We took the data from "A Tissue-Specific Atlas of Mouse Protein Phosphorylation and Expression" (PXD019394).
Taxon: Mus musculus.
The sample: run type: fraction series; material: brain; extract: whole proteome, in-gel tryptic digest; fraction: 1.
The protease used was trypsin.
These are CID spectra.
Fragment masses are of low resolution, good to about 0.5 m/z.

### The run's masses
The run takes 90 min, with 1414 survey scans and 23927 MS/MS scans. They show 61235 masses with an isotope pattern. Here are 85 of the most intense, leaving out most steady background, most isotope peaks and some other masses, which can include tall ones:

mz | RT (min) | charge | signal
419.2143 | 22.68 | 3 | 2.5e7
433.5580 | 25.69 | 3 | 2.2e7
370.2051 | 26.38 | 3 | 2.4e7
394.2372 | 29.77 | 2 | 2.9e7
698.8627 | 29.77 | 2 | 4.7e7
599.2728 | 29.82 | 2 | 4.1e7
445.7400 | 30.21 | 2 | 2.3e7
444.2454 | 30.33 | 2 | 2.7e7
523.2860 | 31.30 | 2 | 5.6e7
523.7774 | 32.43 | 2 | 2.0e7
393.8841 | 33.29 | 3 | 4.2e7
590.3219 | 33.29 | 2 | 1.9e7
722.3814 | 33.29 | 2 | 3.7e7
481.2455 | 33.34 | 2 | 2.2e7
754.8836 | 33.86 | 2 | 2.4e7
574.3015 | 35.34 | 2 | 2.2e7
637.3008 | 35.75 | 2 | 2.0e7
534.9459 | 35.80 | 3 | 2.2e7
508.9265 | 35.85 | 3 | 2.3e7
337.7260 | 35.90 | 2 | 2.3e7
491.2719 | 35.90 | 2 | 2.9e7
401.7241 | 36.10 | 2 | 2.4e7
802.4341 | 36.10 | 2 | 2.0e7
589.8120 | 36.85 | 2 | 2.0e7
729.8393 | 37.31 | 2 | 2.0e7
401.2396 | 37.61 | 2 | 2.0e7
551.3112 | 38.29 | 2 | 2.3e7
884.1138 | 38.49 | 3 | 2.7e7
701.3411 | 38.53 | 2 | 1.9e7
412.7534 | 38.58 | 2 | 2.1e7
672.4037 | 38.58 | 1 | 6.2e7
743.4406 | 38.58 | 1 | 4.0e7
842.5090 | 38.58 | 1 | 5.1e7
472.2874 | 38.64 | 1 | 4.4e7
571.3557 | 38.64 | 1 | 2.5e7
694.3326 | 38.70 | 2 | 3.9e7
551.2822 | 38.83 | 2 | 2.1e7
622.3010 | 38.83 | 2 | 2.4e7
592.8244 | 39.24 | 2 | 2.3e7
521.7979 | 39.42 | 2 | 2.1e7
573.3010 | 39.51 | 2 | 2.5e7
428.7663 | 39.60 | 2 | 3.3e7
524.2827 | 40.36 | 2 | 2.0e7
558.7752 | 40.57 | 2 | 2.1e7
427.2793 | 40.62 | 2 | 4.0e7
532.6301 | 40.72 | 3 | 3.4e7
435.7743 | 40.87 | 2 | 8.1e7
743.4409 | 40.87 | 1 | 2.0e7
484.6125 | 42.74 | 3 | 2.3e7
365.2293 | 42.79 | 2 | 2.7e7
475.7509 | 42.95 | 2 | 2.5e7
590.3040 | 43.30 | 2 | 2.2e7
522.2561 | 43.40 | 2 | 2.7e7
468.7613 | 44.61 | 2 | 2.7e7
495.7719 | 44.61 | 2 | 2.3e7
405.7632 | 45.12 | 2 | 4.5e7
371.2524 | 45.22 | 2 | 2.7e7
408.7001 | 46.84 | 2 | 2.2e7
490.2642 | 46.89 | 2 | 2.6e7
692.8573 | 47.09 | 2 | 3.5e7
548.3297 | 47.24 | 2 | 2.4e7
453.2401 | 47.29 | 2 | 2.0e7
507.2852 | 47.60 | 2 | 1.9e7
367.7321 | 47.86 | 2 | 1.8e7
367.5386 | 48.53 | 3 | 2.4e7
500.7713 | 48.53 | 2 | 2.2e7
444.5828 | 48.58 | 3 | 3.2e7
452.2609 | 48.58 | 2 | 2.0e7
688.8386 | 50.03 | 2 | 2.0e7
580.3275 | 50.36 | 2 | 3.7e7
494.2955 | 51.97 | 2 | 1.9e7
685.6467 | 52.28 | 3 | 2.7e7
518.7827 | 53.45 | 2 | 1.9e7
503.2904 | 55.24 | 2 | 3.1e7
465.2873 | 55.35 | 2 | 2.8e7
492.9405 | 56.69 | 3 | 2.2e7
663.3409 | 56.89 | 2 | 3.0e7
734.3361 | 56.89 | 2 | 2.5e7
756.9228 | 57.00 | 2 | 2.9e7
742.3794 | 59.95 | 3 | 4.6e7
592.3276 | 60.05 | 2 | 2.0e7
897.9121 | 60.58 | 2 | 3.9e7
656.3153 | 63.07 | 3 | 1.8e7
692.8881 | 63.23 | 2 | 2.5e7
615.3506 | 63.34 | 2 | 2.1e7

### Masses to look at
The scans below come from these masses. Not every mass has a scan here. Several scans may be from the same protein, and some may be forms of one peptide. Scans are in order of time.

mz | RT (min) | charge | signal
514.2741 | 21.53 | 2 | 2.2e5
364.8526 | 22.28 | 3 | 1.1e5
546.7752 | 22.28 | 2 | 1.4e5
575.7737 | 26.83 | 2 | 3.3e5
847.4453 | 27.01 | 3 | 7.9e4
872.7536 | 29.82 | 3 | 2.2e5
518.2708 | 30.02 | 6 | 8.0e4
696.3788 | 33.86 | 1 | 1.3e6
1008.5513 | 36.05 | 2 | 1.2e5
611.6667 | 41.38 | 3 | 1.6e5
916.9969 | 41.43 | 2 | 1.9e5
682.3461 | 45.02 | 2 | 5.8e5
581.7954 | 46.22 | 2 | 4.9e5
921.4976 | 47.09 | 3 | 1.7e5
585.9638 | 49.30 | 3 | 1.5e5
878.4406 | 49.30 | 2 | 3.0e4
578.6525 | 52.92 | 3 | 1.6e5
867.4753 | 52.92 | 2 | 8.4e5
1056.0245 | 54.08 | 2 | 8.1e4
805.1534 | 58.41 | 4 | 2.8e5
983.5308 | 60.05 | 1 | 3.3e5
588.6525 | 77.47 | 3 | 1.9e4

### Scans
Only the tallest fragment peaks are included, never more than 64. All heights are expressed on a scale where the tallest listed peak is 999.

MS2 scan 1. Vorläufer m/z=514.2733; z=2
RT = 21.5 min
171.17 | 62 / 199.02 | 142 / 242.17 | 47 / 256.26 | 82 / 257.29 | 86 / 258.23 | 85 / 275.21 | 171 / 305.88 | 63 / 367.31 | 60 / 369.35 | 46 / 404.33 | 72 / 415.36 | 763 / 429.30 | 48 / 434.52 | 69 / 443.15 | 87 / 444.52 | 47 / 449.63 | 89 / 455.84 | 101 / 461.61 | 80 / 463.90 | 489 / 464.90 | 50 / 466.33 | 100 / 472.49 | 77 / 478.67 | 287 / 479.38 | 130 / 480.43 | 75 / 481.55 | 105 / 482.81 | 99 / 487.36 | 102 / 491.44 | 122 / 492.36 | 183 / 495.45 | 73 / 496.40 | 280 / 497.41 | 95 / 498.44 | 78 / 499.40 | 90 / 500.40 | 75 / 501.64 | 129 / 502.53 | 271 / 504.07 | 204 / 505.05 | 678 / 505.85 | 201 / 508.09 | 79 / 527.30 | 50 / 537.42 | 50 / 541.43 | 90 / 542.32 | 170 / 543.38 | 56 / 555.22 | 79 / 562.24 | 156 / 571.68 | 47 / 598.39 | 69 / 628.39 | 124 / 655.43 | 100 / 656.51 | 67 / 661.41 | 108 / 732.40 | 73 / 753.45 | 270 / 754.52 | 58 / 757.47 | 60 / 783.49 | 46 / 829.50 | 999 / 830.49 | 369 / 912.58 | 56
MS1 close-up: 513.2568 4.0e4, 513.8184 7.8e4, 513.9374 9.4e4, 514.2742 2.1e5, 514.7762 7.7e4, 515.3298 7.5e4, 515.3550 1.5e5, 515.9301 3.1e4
Peak labels:
m/z 171.17: a2
m/z 199.02: b2
m/z 257.29: y2-H2O
m/z 275.21: y2
m/z 367.31: b4
m/z 415.36: y8²⁺
m/z 463.90: y9²⁺
m/z 466.33: b5
m/z 491.44: y4
m/z 505.05: parent-H2O²⁺
m/z 537.42: b6
m/z 562.24: y5
m/z 661.41: y6
m/z 732.40: y7
m/z 753.45: b8
m/z 754.52: b8 M+1
m/z 829.50: y8
m/z 830.49: y8 M+1
Suggested sequence: TPPAVATDQK - almost certain
Protein: Protein piccolo (Pclo, Q9QYX7)

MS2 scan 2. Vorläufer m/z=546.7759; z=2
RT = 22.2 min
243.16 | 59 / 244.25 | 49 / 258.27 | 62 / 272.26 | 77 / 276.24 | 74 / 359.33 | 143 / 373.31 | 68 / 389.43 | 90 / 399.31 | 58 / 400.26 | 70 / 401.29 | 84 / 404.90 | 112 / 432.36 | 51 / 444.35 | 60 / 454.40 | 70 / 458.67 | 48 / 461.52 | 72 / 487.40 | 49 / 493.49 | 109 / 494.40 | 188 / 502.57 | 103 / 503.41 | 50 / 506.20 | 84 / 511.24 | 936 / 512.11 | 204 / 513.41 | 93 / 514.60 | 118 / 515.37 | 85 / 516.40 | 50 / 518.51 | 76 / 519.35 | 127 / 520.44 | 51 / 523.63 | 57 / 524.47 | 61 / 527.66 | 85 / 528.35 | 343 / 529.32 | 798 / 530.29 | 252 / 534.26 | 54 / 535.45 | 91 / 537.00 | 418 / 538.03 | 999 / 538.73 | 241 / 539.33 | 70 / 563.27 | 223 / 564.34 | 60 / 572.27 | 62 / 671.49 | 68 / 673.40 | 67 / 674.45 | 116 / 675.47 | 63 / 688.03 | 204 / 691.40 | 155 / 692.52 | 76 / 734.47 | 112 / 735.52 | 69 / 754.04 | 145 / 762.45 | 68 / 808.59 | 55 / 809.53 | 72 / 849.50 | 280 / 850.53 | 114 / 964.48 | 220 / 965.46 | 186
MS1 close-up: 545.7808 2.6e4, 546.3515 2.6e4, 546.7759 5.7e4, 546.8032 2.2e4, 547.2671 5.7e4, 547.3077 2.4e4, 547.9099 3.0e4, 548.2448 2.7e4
Peak labels:
m/z 359.33: y3
m/z 506.20: y4
m/z 538.03: parent-H2O²⁺
m/z 563.27: y5
m/z 564.34: y5 M+1
m/z 673.40: y6-H2O
m/z 691.40: y6
m/z 692.52: y6 M+1
m/z 734.47: b7
m/z 735.52: b7 M+1
m/z 762.45: y7
m/z 849.50: y8
m/z 850.53: y8 M+1
m/z 964.48: y9
Suggested sequence: KDSAQGFPSR - almost certain
Protein: Protein piccolo (Pclo, Q9QYX7)

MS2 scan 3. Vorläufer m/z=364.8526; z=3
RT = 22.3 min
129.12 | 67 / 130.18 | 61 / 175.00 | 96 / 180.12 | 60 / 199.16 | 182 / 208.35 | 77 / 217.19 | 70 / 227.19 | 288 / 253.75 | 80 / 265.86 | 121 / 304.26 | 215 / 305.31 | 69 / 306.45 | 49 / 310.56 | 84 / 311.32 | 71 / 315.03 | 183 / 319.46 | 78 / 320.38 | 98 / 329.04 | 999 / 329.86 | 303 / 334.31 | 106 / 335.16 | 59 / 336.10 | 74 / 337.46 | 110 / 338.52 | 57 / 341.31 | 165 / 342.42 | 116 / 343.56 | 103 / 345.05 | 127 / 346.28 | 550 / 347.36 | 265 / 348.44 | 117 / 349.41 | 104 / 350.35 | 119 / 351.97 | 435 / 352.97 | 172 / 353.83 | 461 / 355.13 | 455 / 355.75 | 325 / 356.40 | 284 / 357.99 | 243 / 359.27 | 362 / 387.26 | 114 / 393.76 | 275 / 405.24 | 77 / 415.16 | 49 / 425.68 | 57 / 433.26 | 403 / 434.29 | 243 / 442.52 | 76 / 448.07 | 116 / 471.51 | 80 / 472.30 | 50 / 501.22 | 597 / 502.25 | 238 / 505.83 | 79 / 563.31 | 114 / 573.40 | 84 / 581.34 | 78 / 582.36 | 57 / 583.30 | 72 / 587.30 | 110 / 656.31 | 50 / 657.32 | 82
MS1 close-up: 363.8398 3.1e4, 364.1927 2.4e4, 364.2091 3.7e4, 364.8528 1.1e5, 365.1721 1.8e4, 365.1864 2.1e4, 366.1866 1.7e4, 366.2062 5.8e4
Peak labels:
m/z 175.00: y1
m/z 180.12: y3²⁺
m/z 227.19: b2-NH3
m/z 265.86: b5²⁺
m/z 346.28: y6²⁺
m/z 359.27: y3
m/z 563.31: y5
m/z 587.30: b6
Suggested sequence: KDSAQGFPSR - almost certain
Protein: Protein piccolo (Pclo, Q9QYX7)

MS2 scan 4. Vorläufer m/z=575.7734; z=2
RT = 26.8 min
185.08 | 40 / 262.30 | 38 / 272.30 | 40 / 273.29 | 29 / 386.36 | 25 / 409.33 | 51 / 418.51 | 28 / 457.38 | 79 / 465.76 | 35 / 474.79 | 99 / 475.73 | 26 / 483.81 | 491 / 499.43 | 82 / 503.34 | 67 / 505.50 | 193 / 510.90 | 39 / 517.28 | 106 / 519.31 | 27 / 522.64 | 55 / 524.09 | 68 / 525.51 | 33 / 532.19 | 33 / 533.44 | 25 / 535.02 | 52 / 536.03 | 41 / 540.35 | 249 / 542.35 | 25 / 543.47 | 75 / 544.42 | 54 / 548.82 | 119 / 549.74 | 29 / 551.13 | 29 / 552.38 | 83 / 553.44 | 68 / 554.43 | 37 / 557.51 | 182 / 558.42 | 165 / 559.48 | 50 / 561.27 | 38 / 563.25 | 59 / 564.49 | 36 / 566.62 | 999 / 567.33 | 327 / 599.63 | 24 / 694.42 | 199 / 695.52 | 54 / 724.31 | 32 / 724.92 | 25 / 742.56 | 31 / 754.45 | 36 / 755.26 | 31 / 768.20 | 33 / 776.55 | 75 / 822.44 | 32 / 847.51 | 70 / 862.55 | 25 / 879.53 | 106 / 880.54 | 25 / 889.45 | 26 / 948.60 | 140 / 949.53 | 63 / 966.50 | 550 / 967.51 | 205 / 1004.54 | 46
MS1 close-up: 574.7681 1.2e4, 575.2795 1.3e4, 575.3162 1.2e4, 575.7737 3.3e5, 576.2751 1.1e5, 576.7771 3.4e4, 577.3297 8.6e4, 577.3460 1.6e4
Peak labels:
m/z 262.30: y2
m/z 272.30: b3
m/z 409.33: y3
m/z 457.38: b5
m/z 474.79: y9-H2O²⁺
m/z 483.81: y9²⁺
m/z 540.35: y10²⁺
m/z 552.38: b6-H2O
m/z 563.25: y5-H2O
m/z 566.62: parent-H2O²⁺
m/z 694.42: y6
m/z 695.52: y6 M+1
m/z 742.56: b8
m/z 822.44: y7
m/z 862.55: y8-NH3
m/z 879.53: y8
m/z 880.54: y8 M+1
m/z 889.45: b9
m/z 948.60: y9-H2O
m/z 966.50: y9
m/z 967.51: y9 M+1
m/z 1004.54: b10
Suggested sequence: AISGQLGDM(+15.99)DK - almost certain
Protein: Protein piccolo (Pclo, Q9QYX7)

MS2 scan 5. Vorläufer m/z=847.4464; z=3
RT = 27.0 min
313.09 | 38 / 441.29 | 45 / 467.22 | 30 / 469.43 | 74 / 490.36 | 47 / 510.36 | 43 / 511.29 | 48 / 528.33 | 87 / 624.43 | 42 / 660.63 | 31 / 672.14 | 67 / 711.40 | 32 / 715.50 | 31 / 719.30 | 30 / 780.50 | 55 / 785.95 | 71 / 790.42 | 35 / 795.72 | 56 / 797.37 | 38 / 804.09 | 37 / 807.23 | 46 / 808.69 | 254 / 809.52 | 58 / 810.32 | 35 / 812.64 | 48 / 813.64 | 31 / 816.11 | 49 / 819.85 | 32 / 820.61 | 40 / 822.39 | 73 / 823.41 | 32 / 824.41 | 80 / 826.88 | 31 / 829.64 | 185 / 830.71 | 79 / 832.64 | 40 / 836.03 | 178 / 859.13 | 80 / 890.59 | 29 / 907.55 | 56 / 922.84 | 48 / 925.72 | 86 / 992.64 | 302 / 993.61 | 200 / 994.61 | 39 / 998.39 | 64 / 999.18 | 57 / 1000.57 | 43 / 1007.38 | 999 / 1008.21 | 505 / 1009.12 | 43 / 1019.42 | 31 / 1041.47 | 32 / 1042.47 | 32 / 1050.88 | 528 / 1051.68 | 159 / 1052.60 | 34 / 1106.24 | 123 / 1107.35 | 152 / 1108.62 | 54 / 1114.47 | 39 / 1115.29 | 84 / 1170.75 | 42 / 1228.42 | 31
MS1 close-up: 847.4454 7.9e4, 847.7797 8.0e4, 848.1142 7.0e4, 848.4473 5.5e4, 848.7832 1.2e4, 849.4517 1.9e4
Peak labels:
m/z 441.29: b4
m/z 469.43: y5
m/z 510.36: b5-H2O
m/z 511.29: b5-NH3
m/z 528.33: b5
m/z 660.63: y13²⁺
m/z 808.69: y16²⁺
m/z 824.41: b8
m/z 859.13: y17²⁺
m/z 907.55: b9-H2O
m/z 992.64: y10
m/z 993.61: y10 M+1
m/z 1007.38: y20²⁺
m/z 1050.88: y21²⁺
Suggested sequence: PSQQSPAQTPAQQAKPVAQQPGPAK - highly likely
Protein: Protein piccolo (Pclo, Q9QYX7)

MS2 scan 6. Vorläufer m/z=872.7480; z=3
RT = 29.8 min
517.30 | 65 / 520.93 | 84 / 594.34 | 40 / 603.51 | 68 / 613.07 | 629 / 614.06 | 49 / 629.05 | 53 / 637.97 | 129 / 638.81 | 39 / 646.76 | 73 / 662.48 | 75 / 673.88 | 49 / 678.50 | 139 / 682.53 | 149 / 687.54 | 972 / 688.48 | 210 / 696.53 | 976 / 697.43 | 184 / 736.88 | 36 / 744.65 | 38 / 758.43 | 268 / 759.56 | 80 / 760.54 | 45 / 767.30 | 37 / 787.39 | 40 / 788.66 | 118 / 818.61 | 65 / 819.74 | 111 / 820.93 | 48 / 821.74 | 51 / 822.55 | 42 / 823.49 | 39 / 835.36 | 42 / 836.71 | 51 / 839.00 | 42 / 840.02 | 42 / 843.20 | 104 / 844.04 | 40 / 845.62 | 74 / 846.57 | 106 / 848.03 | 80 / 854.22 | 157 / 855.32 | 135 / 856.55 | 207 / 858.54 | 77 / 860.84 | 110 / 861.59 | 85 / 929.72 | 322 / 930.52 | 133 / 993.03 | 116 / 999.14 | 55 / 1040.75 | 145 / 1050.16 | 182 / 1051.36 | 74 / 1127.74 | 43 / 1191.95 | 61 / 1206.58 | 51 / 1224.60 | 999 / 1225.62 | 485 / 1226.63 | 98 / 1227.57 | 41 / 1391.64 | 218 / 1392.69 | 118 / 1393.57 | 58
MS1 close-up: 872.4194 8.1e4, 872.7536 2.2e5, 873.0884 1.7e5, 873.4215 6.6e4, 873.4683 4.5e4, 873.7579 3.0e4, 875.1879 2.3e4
Peak labels:
m/z 517.30: y5
m/z 520.93: y11²⁺
m/z 603.51: b14²⁺
m/z 613.07: y13²⁺
m/z 637.97: b15-H2O²⁺
m/z 662.48: y14²⁺
m/z 687.54: b16-H2O²⁺
m/z 696.53: b16²⁺
m/z 758.43: y8
m/z 759.56: y8 M+1
m/z 788.66: b18²⁺
m/z 856.55: b20-H2O²⁺
m/z 929.72: b21²⁺
m/z 1040.75: y11
m/z 1050.16: b24²⁺
m/z 1127.74: y12
m/z 1206.58: y13-H2O
m/z 1224.60: y13
m/z 1225.62: y13 M+1
m/z 1391.64: b16
m/z 1392.69: b16 M+1
Suggested sequence: GAHAHSGPTSAGSSSVPSPGQPGSPSVSK with an M+1 precursor - highly likely
Protein: Protein piccolo (Pclo, Q9QYX7)

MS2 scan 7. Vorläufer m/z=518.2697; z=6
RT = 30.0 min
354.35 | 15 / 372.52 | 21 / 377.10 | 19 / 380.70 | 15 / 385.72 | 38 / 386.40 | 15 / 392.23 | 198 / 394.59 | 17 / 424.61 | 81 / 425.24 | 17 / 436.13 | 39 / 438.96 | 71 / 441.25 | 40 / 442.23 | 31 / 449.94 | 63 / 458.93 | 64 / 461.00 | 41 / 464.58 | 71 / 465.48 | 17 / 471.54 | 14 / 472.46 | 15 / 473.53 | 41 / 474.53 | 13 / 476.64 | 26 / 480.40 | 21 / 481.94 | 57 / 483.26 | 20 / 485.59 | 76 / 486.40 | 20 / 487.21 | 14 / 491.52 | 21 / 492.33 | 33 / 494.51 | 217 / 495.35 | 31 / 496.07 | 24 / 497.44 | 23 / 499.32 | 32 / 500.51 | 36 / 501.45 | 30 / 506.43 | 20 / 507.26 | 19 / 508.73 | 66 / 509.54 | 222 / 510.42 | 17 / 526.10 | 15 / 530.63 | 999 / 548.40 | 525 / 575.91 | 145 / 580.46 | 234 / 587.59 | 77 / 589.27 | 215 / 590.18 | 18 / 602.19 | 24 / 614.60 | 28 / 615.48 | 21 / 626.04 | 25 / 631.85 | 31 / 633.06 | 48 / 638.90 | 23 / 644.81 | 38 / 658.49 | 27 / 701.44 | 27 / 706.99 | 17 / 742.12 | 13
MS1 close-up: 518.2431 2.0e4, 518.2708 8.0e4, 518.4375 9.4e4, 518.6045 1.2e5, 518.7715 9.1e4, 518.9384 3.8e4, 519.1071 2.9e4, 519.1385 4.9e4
Peak labels:
m/z 494.51: b9²⁺
m/z 499.32: b4
m/z 589.27: y17³⁺
m/z 701.44: b6
Suggested sequence: KQELDSSQAPQQPGKPPDPGRPPQHGLSK - more likely than not
Protein: Protein piccolo (Pclo, Q9QYX7), if the peptide is right

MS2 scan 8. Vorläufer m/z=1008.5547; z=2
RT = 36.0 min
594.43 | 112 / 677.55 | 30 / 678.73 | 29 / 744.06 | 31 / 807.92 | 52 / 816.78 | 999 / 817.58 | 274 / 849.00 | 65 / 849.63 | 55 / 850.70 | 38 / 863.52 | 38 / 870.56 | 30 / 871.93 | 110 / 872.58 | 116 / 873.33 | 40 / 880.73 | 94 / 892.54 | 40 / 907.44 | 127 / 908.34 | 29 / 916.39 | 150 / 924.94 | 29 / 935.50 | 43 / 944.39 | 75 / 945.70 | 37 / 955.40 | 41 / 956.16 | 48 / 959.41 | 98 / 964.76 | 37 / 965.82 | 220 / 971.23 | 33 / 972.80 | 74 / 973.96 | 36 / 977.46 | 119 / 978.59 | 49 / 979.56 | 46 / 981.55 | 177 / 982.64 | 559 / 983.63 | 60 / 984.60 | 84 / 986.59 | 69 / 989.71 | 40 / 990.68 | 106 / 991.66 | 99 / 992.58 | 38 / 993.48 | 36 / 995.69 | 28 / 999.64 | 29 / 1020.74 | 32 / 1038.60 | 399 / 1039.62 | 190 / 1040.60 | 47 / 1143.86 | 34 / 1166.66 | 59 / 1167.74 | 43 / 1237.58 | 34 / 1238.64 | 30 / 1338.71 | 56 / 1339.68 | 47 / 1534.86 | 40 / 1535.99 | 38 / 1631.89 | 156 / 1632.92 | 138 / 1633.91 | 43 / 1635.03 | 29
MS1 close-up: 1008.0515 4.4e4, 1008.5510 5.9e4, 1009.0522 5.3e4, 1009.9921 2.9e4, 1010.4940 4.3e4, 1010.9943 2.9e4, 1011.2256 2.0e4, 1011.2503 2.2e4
Peak labels:
m/z 816.78: y16²⁺
m/z 880.73: y17²⁺
m/z 916.39: y18²⁺
m/z 959.41: b10-H2O
m/z 977.46: b10
m/z 978.59: b10 M+1
m/z 1038.60: y10
m/z 1039.62: y10 M+1
m/z 1166.66: y11
m/z 1167.74: y11 M+1
m/z 1237.58: y12
m/z 1238.64: y12 M+1
m/z 1338.71: y13
m/z 1339.68: y13 M+1
m/z 1534.86: y15
m/z 1535.99: y15 M+1
m/z 1631.89: y16
m/z 1632.92: y16 M+1
Suggested sequence: SPAQPPVTAKPPAQQAGLEK with an M+1 precursor - almost certain
Protein: Protein piccolo (Pclo, Q9QYX7)

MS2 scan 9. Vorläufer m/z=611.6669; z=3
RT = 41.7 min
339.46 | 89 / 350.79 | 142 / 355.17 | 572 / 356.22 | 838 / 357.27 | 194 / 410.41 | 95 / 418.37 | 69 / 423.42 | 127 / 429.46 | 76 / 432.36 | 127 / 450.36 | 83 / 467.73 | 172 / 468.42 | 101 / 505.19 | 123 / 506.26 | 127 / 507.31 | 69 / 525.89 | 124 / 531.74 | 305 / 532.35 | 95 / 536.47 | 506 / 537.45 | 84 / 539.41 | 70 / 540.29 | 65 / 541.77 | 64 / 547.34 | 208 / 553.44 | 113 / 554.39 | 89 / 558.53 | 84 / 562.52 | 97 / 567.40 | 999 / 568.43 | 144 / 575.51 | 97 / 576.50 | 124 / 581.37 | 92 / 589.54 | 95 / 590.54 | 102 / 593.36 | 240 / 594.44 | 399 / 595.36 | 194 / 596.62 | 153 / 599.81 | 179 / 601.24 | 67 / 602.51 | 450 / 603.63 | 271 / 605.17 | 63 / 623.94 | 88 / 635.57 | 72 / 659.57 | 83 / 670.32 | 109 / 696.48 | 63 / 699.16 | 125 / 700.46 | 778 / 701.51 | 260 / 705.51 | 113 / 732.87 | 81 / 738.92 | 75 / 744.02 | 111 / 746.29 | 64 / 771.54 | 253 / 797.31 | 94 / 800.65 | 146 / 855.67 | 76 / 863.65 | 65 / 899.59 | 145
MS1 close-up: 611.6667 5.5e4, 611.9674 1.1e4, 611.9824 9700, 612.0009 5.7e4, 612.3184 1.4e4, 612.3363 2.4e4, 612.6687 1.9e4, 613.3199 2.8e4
Peak labels:
m/z 410.41: b4
m/z 432.36: b9²⁺
m/z 450.36: y9²⁺
m/z 531.74: b11²⁺
m/z 532.35: y5
m/z 567.40: b12²⁺
m/z 700.46: y7
m/z 701.51: y7 M+1
m/z 705.51: b7
m/z 744.02: b16²⁺
m/z 771.54: y8
m/z 800.65: b17²⁺
m/z 863.65: b9
m/z 899.59: y9
Suggested sequence: PLQAPPTSAAQAPAQGLSK - almost certain
Protein: Protein piccolo (Pclo, Q9QYX7)

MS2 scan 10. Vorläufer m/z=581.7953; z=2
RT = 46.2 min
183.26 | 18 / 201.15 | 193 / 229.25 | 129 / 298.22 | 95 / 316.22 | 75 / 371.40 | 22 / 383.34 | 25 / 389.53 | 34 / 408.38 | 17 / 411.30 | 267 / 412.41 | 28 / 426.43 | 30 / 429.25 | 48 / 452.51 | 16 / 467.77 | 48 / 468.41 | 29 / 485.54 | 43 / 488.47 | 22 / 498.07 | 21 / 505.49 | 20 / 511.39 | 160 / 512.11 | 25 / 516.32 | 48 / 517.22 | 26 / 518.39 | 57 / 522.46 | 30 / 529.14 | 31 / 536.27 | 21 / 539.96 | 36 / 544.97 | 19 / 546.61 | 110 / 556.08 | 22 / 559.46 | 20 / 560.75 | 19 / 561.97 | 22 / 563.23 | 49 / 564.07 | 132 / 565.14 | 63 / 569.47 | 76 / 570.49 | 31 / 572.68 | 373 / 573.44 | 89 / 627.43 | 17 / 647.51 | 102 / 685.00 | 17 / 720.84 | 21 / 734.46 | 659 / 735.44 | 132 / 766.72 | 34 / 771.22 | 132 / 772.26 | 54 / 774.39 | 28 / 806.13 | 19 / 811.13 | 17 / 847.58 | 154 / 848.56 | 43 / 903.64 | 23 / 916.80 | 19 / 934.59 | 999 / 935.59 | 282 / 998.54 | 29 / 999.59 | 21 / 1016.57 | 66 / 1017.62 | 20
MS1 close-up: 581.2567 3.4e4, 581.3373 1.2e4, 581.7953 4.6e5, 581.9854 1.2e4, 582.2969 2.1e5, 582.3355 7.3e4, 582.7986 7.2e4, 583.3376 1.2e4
Peak labels:
m/z 201.15: a2
m/z 229.25: b2
m/z 298.22: b3-H2O
m/z 316.22: b3
m/z 371.40: y3-H2O
m/z 411.30: b4-H2O
m/z 412.41: b4-H2O M+1
m/z 429.25: b4
m/z 516.32: b5
m/z 518.39: y4
m/z 572.68: parent-H2O²⁺
m/z 627.43: b6-H2O
m/z 647.51: y5
m/z 734.46: y6
m/z 735.44: y6 M+1
m/z 774.39: b7
m/z 847.58: y7
m/z 848.56: y7 M+1
m/z 934.59: y8
m/z 935.59: y8 M+1
m/z 998.54: b9-H2O
m/z 999.59: b9-H2O M+1
m/z 1016.57: b9
m/z 1017.62: b9 M+1
Suggested sequence: DISISEEEIK - almost certain
Protein: Protein piccolo (Pclo, Q9QYX7)

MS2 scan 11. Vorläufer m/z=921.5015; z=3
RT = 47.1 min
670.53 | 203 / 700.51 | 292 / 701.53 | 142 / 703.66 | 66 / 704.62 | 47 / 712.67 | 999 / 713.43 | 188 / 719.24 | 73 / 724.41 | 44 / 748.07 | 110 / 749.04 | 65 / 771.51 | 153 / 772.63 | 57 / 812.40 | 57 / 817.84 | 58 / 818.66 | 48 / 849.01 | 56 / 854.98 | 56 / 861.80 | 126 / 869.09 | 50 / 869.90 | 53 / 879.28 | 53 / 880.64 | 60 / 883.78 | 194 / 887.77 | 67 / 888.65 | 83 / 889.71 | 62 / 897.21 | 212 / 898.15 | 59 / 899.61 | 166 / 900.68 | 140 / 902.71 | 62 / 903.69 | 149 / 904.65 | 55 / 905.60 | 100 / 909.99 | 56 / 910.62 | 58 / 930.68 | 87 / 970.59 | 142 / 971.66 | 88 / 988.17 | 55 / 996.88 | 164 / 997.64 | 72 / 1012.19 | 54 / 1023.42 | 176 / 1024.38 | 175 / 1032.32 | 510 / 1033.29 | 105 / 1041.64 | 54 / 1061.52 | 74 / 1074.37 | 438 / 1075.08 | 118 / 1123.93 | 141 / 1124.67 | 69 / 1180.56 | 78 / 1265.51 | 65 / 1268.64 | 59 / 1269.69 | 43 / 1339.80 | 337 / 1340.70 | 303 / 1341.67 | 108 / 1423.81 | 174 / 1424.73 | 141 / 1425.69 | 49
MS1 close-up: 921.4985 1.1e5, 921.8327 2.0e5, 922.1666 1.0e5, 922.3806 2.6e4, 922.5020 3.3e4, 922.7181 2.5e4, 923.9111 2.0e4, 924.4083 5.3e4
Compared with scan 9, this peptide measures about 929.50 Da heavier. The peaks in common include that scan's y7, y8 and y9. Shifted by that mass, divided by the ion's charge: scan 9's b4 to 1339.80 (b13 here), b9²⁺ to 897.21 (b18²⁺ here), b11²⁺ to 996.88 (b20²⁺ here), b12²⁺ to 1032.32 (b21²⁺ here).
Peak labels:
m/z 670.53: b13²⁺
m/z 700.51: y7
m/z 701.53: y7 M+1
m/z 712.67: y15²⁺
m/z 748.07: y16²⁺
m/z 771.51: y8
m/z 772.63: y8 M+1
m/z 861.80: b17²⁺
m/z 897.21: b18²⁺
m/z 899.61: y9
m/z 930.68: b9
m/z 970.59: y10
m/z 971.66: y10 M+1
m/z 996.88: b20²⁺
m/z 1032.32: b21²⁺
m/z 1041.64: y11
m/z 1074.37: y22²⁺
m/z 1123.93: y23²⁺
m/z 1339.80: b13
m/z 1340.70: b13 M+1
m/z 1423.81: y15
m/z 1424.73: y15 M+1
Suggested sequence: SISQTVTGRPLQAPPTSAAQAPAQGLSK - almost certain
Protein: Protein piccolo (Pclo, Q9QYX7)

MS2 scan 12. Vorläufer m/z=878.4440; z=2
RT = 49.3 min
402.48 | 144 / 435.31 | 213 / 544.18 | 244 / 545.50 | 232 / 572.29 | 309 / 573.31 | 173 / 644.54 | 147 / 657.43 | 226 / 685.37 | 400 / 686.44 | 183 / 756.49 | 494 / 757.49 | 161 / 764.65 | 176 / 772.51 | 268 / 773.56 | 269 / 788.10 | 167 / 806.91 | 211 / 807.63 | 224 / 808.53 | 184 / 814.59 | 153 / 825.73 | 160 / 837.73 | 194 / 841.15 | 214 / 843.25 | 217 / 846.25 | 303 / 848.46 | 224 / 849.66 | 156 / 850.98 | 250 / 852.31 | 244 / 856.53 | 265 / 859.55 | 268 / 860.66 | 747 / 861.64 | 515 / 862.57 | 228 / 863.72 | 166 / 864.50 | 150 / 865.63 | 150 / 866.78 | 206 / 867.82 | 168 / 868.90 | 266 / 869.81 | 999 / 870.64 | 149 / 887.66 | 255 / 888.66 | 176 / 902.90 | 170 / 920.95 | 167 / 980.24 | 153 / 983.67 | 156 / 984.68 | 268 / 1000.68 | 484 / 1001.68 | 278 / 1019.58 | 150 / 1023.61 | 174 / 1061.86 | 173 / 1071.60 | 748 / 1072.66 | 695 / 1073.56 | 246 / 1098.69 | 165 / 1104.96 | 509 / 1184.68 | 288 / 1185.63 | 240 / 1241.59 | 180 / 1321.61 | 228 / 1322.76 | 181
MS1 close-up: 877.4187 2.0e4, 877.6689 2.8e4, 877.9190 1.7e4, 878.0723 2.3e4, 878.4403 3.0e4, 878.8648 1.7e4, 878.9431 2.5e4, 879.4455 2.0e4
Peak labels:
m/z 402.48: y3
m/z 435.31: b4
m/z 572.29: b5
m/z 644.54: y5
m/z 657.43: a6
m/z 685.37: b6
m/z 686.44: b6 M+1
m/z 756.49: b7
m/z 757.49: b7 M+1
m/z 773.56: y6
m/z 869.81: parent-H2O²⁺
m/z 887.66: y7
m/z 888.66: y7 M+1
m/z 983.67: b9
m/z 1000.68: y8
m/z 1001.68: y8 M+1
m/z 1071.60: y9
m/z 1184.68: y10
m/z 1185.63: y10 M+1
m/z 1241.59: b11
Suggested sequence: (-17.03)-QHADHLALNEEIINR - almost certain
Protein: Microtubule-actin cross-linking factor 1, isoforms 6/7 (Macf1, Q69ZZ9)

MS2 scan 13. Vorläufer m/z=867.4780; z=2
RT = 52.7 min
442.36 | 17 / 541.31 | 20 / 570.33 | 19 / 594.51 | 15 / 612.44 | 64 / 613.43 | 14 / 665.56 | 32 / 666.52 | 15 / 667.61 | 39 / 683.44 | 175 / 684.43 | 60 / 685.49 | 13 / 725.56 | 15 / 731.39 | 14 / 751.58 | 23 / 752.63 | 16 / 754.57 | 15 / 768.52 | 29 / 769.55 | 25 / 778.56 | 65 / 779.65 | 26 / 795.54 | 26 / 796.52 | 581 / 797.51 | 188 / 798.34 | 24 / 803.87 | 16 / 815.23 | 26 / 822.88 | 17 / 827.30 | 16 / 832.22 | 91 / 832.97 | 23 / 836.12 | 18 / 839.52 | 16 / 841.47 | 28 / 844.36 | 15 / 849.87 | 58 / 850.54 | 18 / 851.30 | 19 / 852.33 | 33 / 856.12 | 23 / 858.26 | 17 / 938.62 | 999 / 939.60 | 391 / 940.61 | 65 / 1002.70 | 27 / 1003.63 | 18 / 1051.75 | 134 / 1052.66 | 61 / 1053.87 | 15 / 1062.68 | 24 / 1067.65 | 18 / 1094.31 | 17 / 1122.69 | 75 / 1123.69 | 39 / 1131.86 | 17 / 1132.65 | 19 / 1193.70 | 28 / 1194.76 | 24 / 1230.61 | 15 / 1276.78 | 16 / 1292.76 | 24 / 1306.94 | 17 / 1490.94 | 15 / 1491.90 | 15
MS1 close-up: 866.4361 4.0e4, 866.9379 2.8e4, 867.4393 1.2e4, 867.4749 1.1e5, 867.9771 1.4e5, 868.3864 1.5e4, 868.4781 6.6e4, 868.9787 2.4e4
Peak labels:
m/z 442.36: y4
m/z 612.44: b7
m/z 613.43: b7 M+1
m/z 665.56: b8-H2O
m/z 666.52: b8-H2O M+1
m/z 667.61: y6
m/z 683.44: b8
m/z 684.43: b8 M+1
m/z 768.52: a9
m/z 778.56: b9-H2O
m/z 779.65: b9-H2O M+1
m/z 796.52: b9
m/z 797.51: b9 M+1
m/z 832.22: y17²⁺
m/z 841.47: y8
m/z 938.62: y9
m/z 939.60: y9 M+1
m/z 1051.75: y10
m/z 1052.66: y10 M+1
m/z 1067.65: b12
m/z 1122.69: y11
m/z 1123.69: y11 M+1
m/z 1193.70: y12
m/z 1194.76: y12 M+1
m/z 1292.76: b14
Suggested sequence: ALGGELAAIPSSPQPTPK - almost certain
Protein: Protein piccolo (Pclo, Q9QYX7)

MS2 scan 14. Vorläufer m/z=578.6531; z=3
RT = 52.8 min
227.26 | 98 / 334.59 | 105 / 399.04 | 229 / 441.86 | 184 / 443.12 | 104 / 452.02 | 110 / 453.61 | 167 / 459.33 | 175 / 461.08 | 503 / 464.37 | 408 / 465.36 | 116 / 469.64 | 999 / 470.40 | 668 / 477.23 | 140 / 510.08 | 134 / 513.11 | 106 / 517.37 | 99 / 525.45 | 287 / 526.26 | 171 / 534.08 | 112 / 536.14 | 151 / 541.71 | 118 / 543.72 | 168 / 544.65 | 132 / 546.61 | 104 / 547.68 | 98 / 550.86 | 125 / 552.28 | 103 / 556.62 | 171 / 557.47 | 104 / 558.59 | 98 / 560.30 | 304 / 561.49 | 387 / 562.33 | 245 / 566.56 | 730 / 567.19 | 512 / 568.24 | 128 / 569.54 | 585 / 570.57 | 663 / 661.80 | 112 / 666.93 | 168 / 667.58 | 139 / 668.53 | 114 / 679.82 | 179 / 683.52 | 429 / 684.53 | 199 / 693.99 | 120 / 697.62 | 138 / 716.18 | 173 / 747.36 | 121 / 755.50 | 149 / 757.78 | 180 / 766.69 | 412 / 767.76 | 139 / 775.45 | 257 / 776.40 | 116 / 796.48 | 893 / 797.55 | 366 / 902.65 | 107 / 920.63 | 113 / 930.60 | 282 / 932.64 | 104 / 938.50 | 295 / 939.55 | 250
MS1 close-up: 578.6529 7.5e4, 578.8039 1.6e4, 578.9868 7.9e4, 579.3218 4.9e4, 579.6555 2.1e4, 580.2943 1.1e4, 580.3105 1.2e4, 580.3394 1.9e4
Same neutral mass as scan 13, in a different charge state and at about the same time. Recurring here: scan 13's b8, b9, y6 and y9.
Peak labels:
m/z 399.04: b9²⁺
m/z 469.64: y9²⁺
m/z 570.57: y5
m/z 667.58: y6
m/z 683.52: b8
m/z 684.53: b8 M+1
m/z 775.45: y16²⁺
m/z 796.48: b9
m/z 797.55: b9 M+1
m/z 938.50: y9
Suggested sequence: ALGGELAAIPSSPQPTPK - almost certain
Protein: Protein piccolo (Pclo, Q9QYX7)

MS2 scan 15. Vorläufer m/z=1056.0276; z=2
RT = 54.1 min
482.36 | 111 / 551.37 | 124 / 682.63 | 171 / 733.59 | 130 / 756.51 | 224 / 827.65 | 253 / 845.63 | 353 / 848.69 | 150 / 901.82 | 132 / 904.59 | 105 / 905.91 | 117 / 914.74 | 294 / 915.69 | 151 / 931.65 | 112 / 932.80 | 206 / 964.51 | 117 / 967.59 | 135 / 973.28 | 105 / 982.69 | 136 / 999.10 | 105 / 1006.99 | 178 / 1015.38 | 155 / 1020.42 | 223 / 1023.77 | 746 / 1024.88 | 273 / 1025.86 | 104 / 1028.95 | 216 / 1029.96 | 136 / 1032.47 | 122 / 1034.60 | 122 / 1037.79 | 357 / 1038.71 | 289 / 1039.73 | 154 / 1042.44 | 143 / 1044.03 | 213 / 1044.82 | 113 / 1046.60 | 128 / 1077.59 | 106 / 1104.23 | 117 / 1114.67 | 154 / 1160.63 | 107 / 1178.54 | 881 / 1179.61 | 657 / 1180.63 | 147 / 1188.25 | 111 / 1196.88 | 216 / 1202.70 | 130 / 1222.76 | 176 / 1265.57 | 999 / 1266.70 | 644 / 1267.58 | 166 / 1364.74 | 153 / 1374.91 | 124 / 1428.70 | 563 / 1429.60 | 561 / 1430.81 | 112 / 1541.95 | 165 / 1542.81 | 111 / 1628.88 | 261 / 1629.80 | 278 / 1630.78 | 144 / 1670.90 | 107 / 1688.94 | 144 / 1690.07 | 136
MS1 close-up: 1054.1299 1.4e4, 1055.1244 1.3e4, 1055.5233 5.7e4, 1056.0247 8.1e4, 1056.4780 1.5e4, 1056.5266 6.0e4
Peak labels:
m/z 482.36: b5
m/z 551.37: b6-H2O
m/z 682.63: b7
m/z 827.65: b8-H2O
m/z 845.63: b8
m/z 914.74: b9-H2O
m/z 915.69: b9-H2O M+1
m/z 932.80: b9
m/z 999.10: y18²⁺
m/z 1046.60: parent-H2O²⁺
m/z 1160.63: y10-H2O
m/z 1178.54: y10
m/z 1179.61: y10 M+1
m/z 1265.57: y11
m/z 1266.70: y11 M+1
m/z 1374.91: b13
m/z 1428.70: y12
m/z 1429.60: y12 M+1
m/z 1541.95: y13
m/z 1542.81: y13 M+1
m/z 1628.88: y14
m/z 1629.80: y14 M+1
m/z 1670.90: b16-H2O
m/z 1688.94: b16
m/z 1690.07: b16 M+1
Suggested sequence: LPTAVSLYSPTDEQSVM(+15.99)QK with an M+1 precursor - almost certain
Protein: Protein piccolo (Pclo, Q9QYX7)

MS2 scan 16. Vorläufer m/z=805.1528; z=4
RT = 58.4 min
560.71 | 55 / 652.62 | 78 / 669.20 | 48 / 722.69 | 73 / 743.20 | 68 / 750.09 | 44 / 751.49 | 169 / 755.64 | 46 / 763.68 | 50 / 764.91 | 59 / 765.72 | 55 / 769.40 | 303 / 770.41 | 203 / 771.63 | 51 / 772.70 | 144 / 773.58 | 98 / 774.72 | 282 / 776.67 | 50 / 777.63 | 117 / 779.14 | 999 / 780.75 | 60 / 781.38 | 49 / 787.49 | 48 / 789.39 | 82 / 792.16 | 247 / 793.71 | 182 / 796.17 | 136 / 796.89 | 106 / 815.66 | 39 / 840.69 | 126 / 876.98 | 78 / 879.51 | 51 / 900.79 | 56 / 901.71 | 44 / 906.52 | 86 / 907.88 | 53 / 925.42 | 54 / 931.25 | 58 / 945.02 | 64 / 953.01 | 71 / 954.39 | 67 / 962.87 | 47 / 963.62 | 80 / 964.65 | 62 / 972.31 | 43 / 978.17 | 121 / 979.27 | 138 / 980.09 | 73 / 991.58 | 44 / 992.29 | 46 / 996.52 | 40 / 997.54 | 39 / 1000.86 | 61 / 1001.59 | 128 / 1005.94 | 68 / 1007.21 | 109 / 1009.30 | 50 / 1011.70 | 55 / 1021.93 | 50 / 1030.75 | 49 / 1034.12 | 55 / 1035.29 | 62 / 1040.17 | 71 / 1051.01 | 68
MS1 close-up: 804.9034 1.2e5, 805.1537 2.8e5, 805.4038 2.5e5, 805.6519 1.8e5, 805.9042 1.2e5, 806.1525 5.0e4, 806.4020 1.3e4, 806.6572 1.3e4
Peak labels: no assignments
Suggested sequence: no peptide assigned

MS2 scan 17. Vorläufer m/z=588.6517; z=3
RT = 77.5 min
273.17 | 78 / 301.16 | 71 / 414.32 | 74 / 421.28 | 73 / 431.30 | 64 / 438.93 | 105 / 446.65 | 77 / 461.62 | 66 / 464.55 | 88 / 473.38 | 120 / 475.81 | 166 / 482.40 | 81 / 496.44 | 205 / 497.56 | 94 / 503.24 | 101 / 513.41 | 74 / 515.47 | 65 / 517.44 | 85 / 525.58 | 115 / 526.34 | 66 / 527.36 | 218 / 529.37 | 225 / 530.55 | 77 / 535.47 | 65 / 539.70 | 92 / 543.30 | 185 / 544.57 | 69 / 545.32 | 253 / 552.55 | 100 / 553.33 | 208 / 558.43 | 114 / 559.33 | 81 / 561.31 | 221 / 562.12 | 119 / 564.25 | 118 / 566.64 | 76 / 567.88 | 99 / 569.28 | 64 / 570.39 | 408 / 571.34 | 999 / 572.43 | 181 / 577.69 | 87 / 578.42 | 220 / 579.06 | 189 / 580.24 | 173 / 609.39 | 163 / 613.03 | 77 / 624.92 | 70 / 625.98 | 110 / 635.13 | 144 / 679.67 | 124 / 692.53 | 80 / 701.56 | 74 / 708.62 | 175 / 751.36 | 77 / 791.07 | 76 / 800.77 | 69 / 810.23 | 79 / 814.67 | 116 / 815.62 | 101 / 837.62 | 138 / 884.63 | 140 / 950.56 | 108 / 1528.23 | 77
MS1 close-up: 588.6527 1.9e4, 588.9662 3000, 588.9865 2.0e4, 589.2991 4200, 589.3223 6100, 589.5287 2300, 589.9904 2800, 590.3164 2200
Peak labels:
m/z 464.55: b9²⁺
m/z 475.81: y8²⁺
m/z 496.44: y4
m/z 513.41: b5-H2O
m/z 570.39: b6-H2O
m/z 571.34: b6-NH3
m/z 572.43: b6-NH3 M+1
m/z 578.42: b11²⁺
m/z 609.39: y5
m/z 625.98: b12-H2O²⁺
m/z 635.13: b12²⁺
m/z 692.53: b13²⁺
m/z 701.56: b7
m/z 708.62: y6
m/z 800.77: b15-H2O²⁺
m/z 814.67: b8
m/z 837.62: y7
m/z 950.56: y8
Suggested sequence: KETGDGIILEVLDAYK - highly likely
Protein: Protein piccolo (Pclo, Q9QYX7)

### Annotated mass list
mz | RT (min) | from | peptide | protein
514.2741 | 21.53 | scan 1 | TPPAVATDQK | Pclo
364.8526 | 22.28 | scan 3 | KDSAQGFPSR | Pclo
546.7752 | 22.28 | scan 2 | KDSAQGFPSR | Pclo
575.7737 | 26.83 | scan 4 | AISGQLGDM(+15.99)DK | Pclo
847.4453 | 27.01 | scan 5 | PSQQSPAQTPAQQAKPVAQQPGPAK | Pclo
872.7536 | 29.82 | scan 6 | GAHAHSGPTSAGSSSVPSPGQPGSPSVSK with an M+1 precursor | Pclo
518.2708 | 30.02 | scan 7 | KQELDSSQAPQQPGKPPDPGRPPQHGLSK (uncertain) | Pclo, if the peptide is right
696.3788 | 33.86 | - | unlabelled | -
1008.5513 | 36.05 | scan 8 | SPAQPPVTAKPPAQQAGLEK with an M+1 precursor | Pclo
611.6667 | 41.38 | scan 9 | PLQAPPTSAAQAPAQGLSK | Pclo
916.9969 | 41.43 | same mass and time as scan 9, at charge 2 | PLQAPPTSAAQAPAQGLSK | Pclo
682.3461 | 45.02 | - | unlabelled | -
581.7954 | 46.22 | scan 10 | DISISEEEIK | Pclo
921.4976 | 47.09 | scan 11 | SISQTVTGRPLQAPPTSAAQAPAQGLSK | Pclo
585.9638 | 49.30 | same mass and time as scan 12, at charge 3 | (-17.03)-QHADHLALNEEIINR | Macf1
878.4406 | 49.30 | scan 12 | (-17.03)-QHADHLALNEEIINR | Macf1
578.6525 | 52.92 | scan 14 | ALGGELAAIPSSPQPTPK | Pclo
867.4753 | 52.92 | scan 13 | ALGGELAAIPSSPQPTPK | Pclo
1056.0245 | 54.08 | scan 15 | LPTAVSLYSPTDEQSVM(+15.99)QK with an M+1 precursor | Pclo
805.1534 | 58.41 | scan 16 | unlabelled | -
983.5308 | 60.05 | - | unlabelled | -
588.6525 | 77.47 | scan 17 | KETGDGIILEVLDAYK | Pclo

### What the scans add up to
- Scans 1, 2, 3, 4, 5, 6, 8, 9, 10, 11, 13, 14, 15 and 17: 12 peptides of Protein piccolo (Pclo, Q9QYX7). These scans cover residues 254-278, 299-318, 502-529, 588-605, 1052-1062, 1120-1129, 1396-1405, 1416-1425, 1821-1839, 2239-2254 and 4575-4603 of its 5068 residues. Scan 7 may belong here too.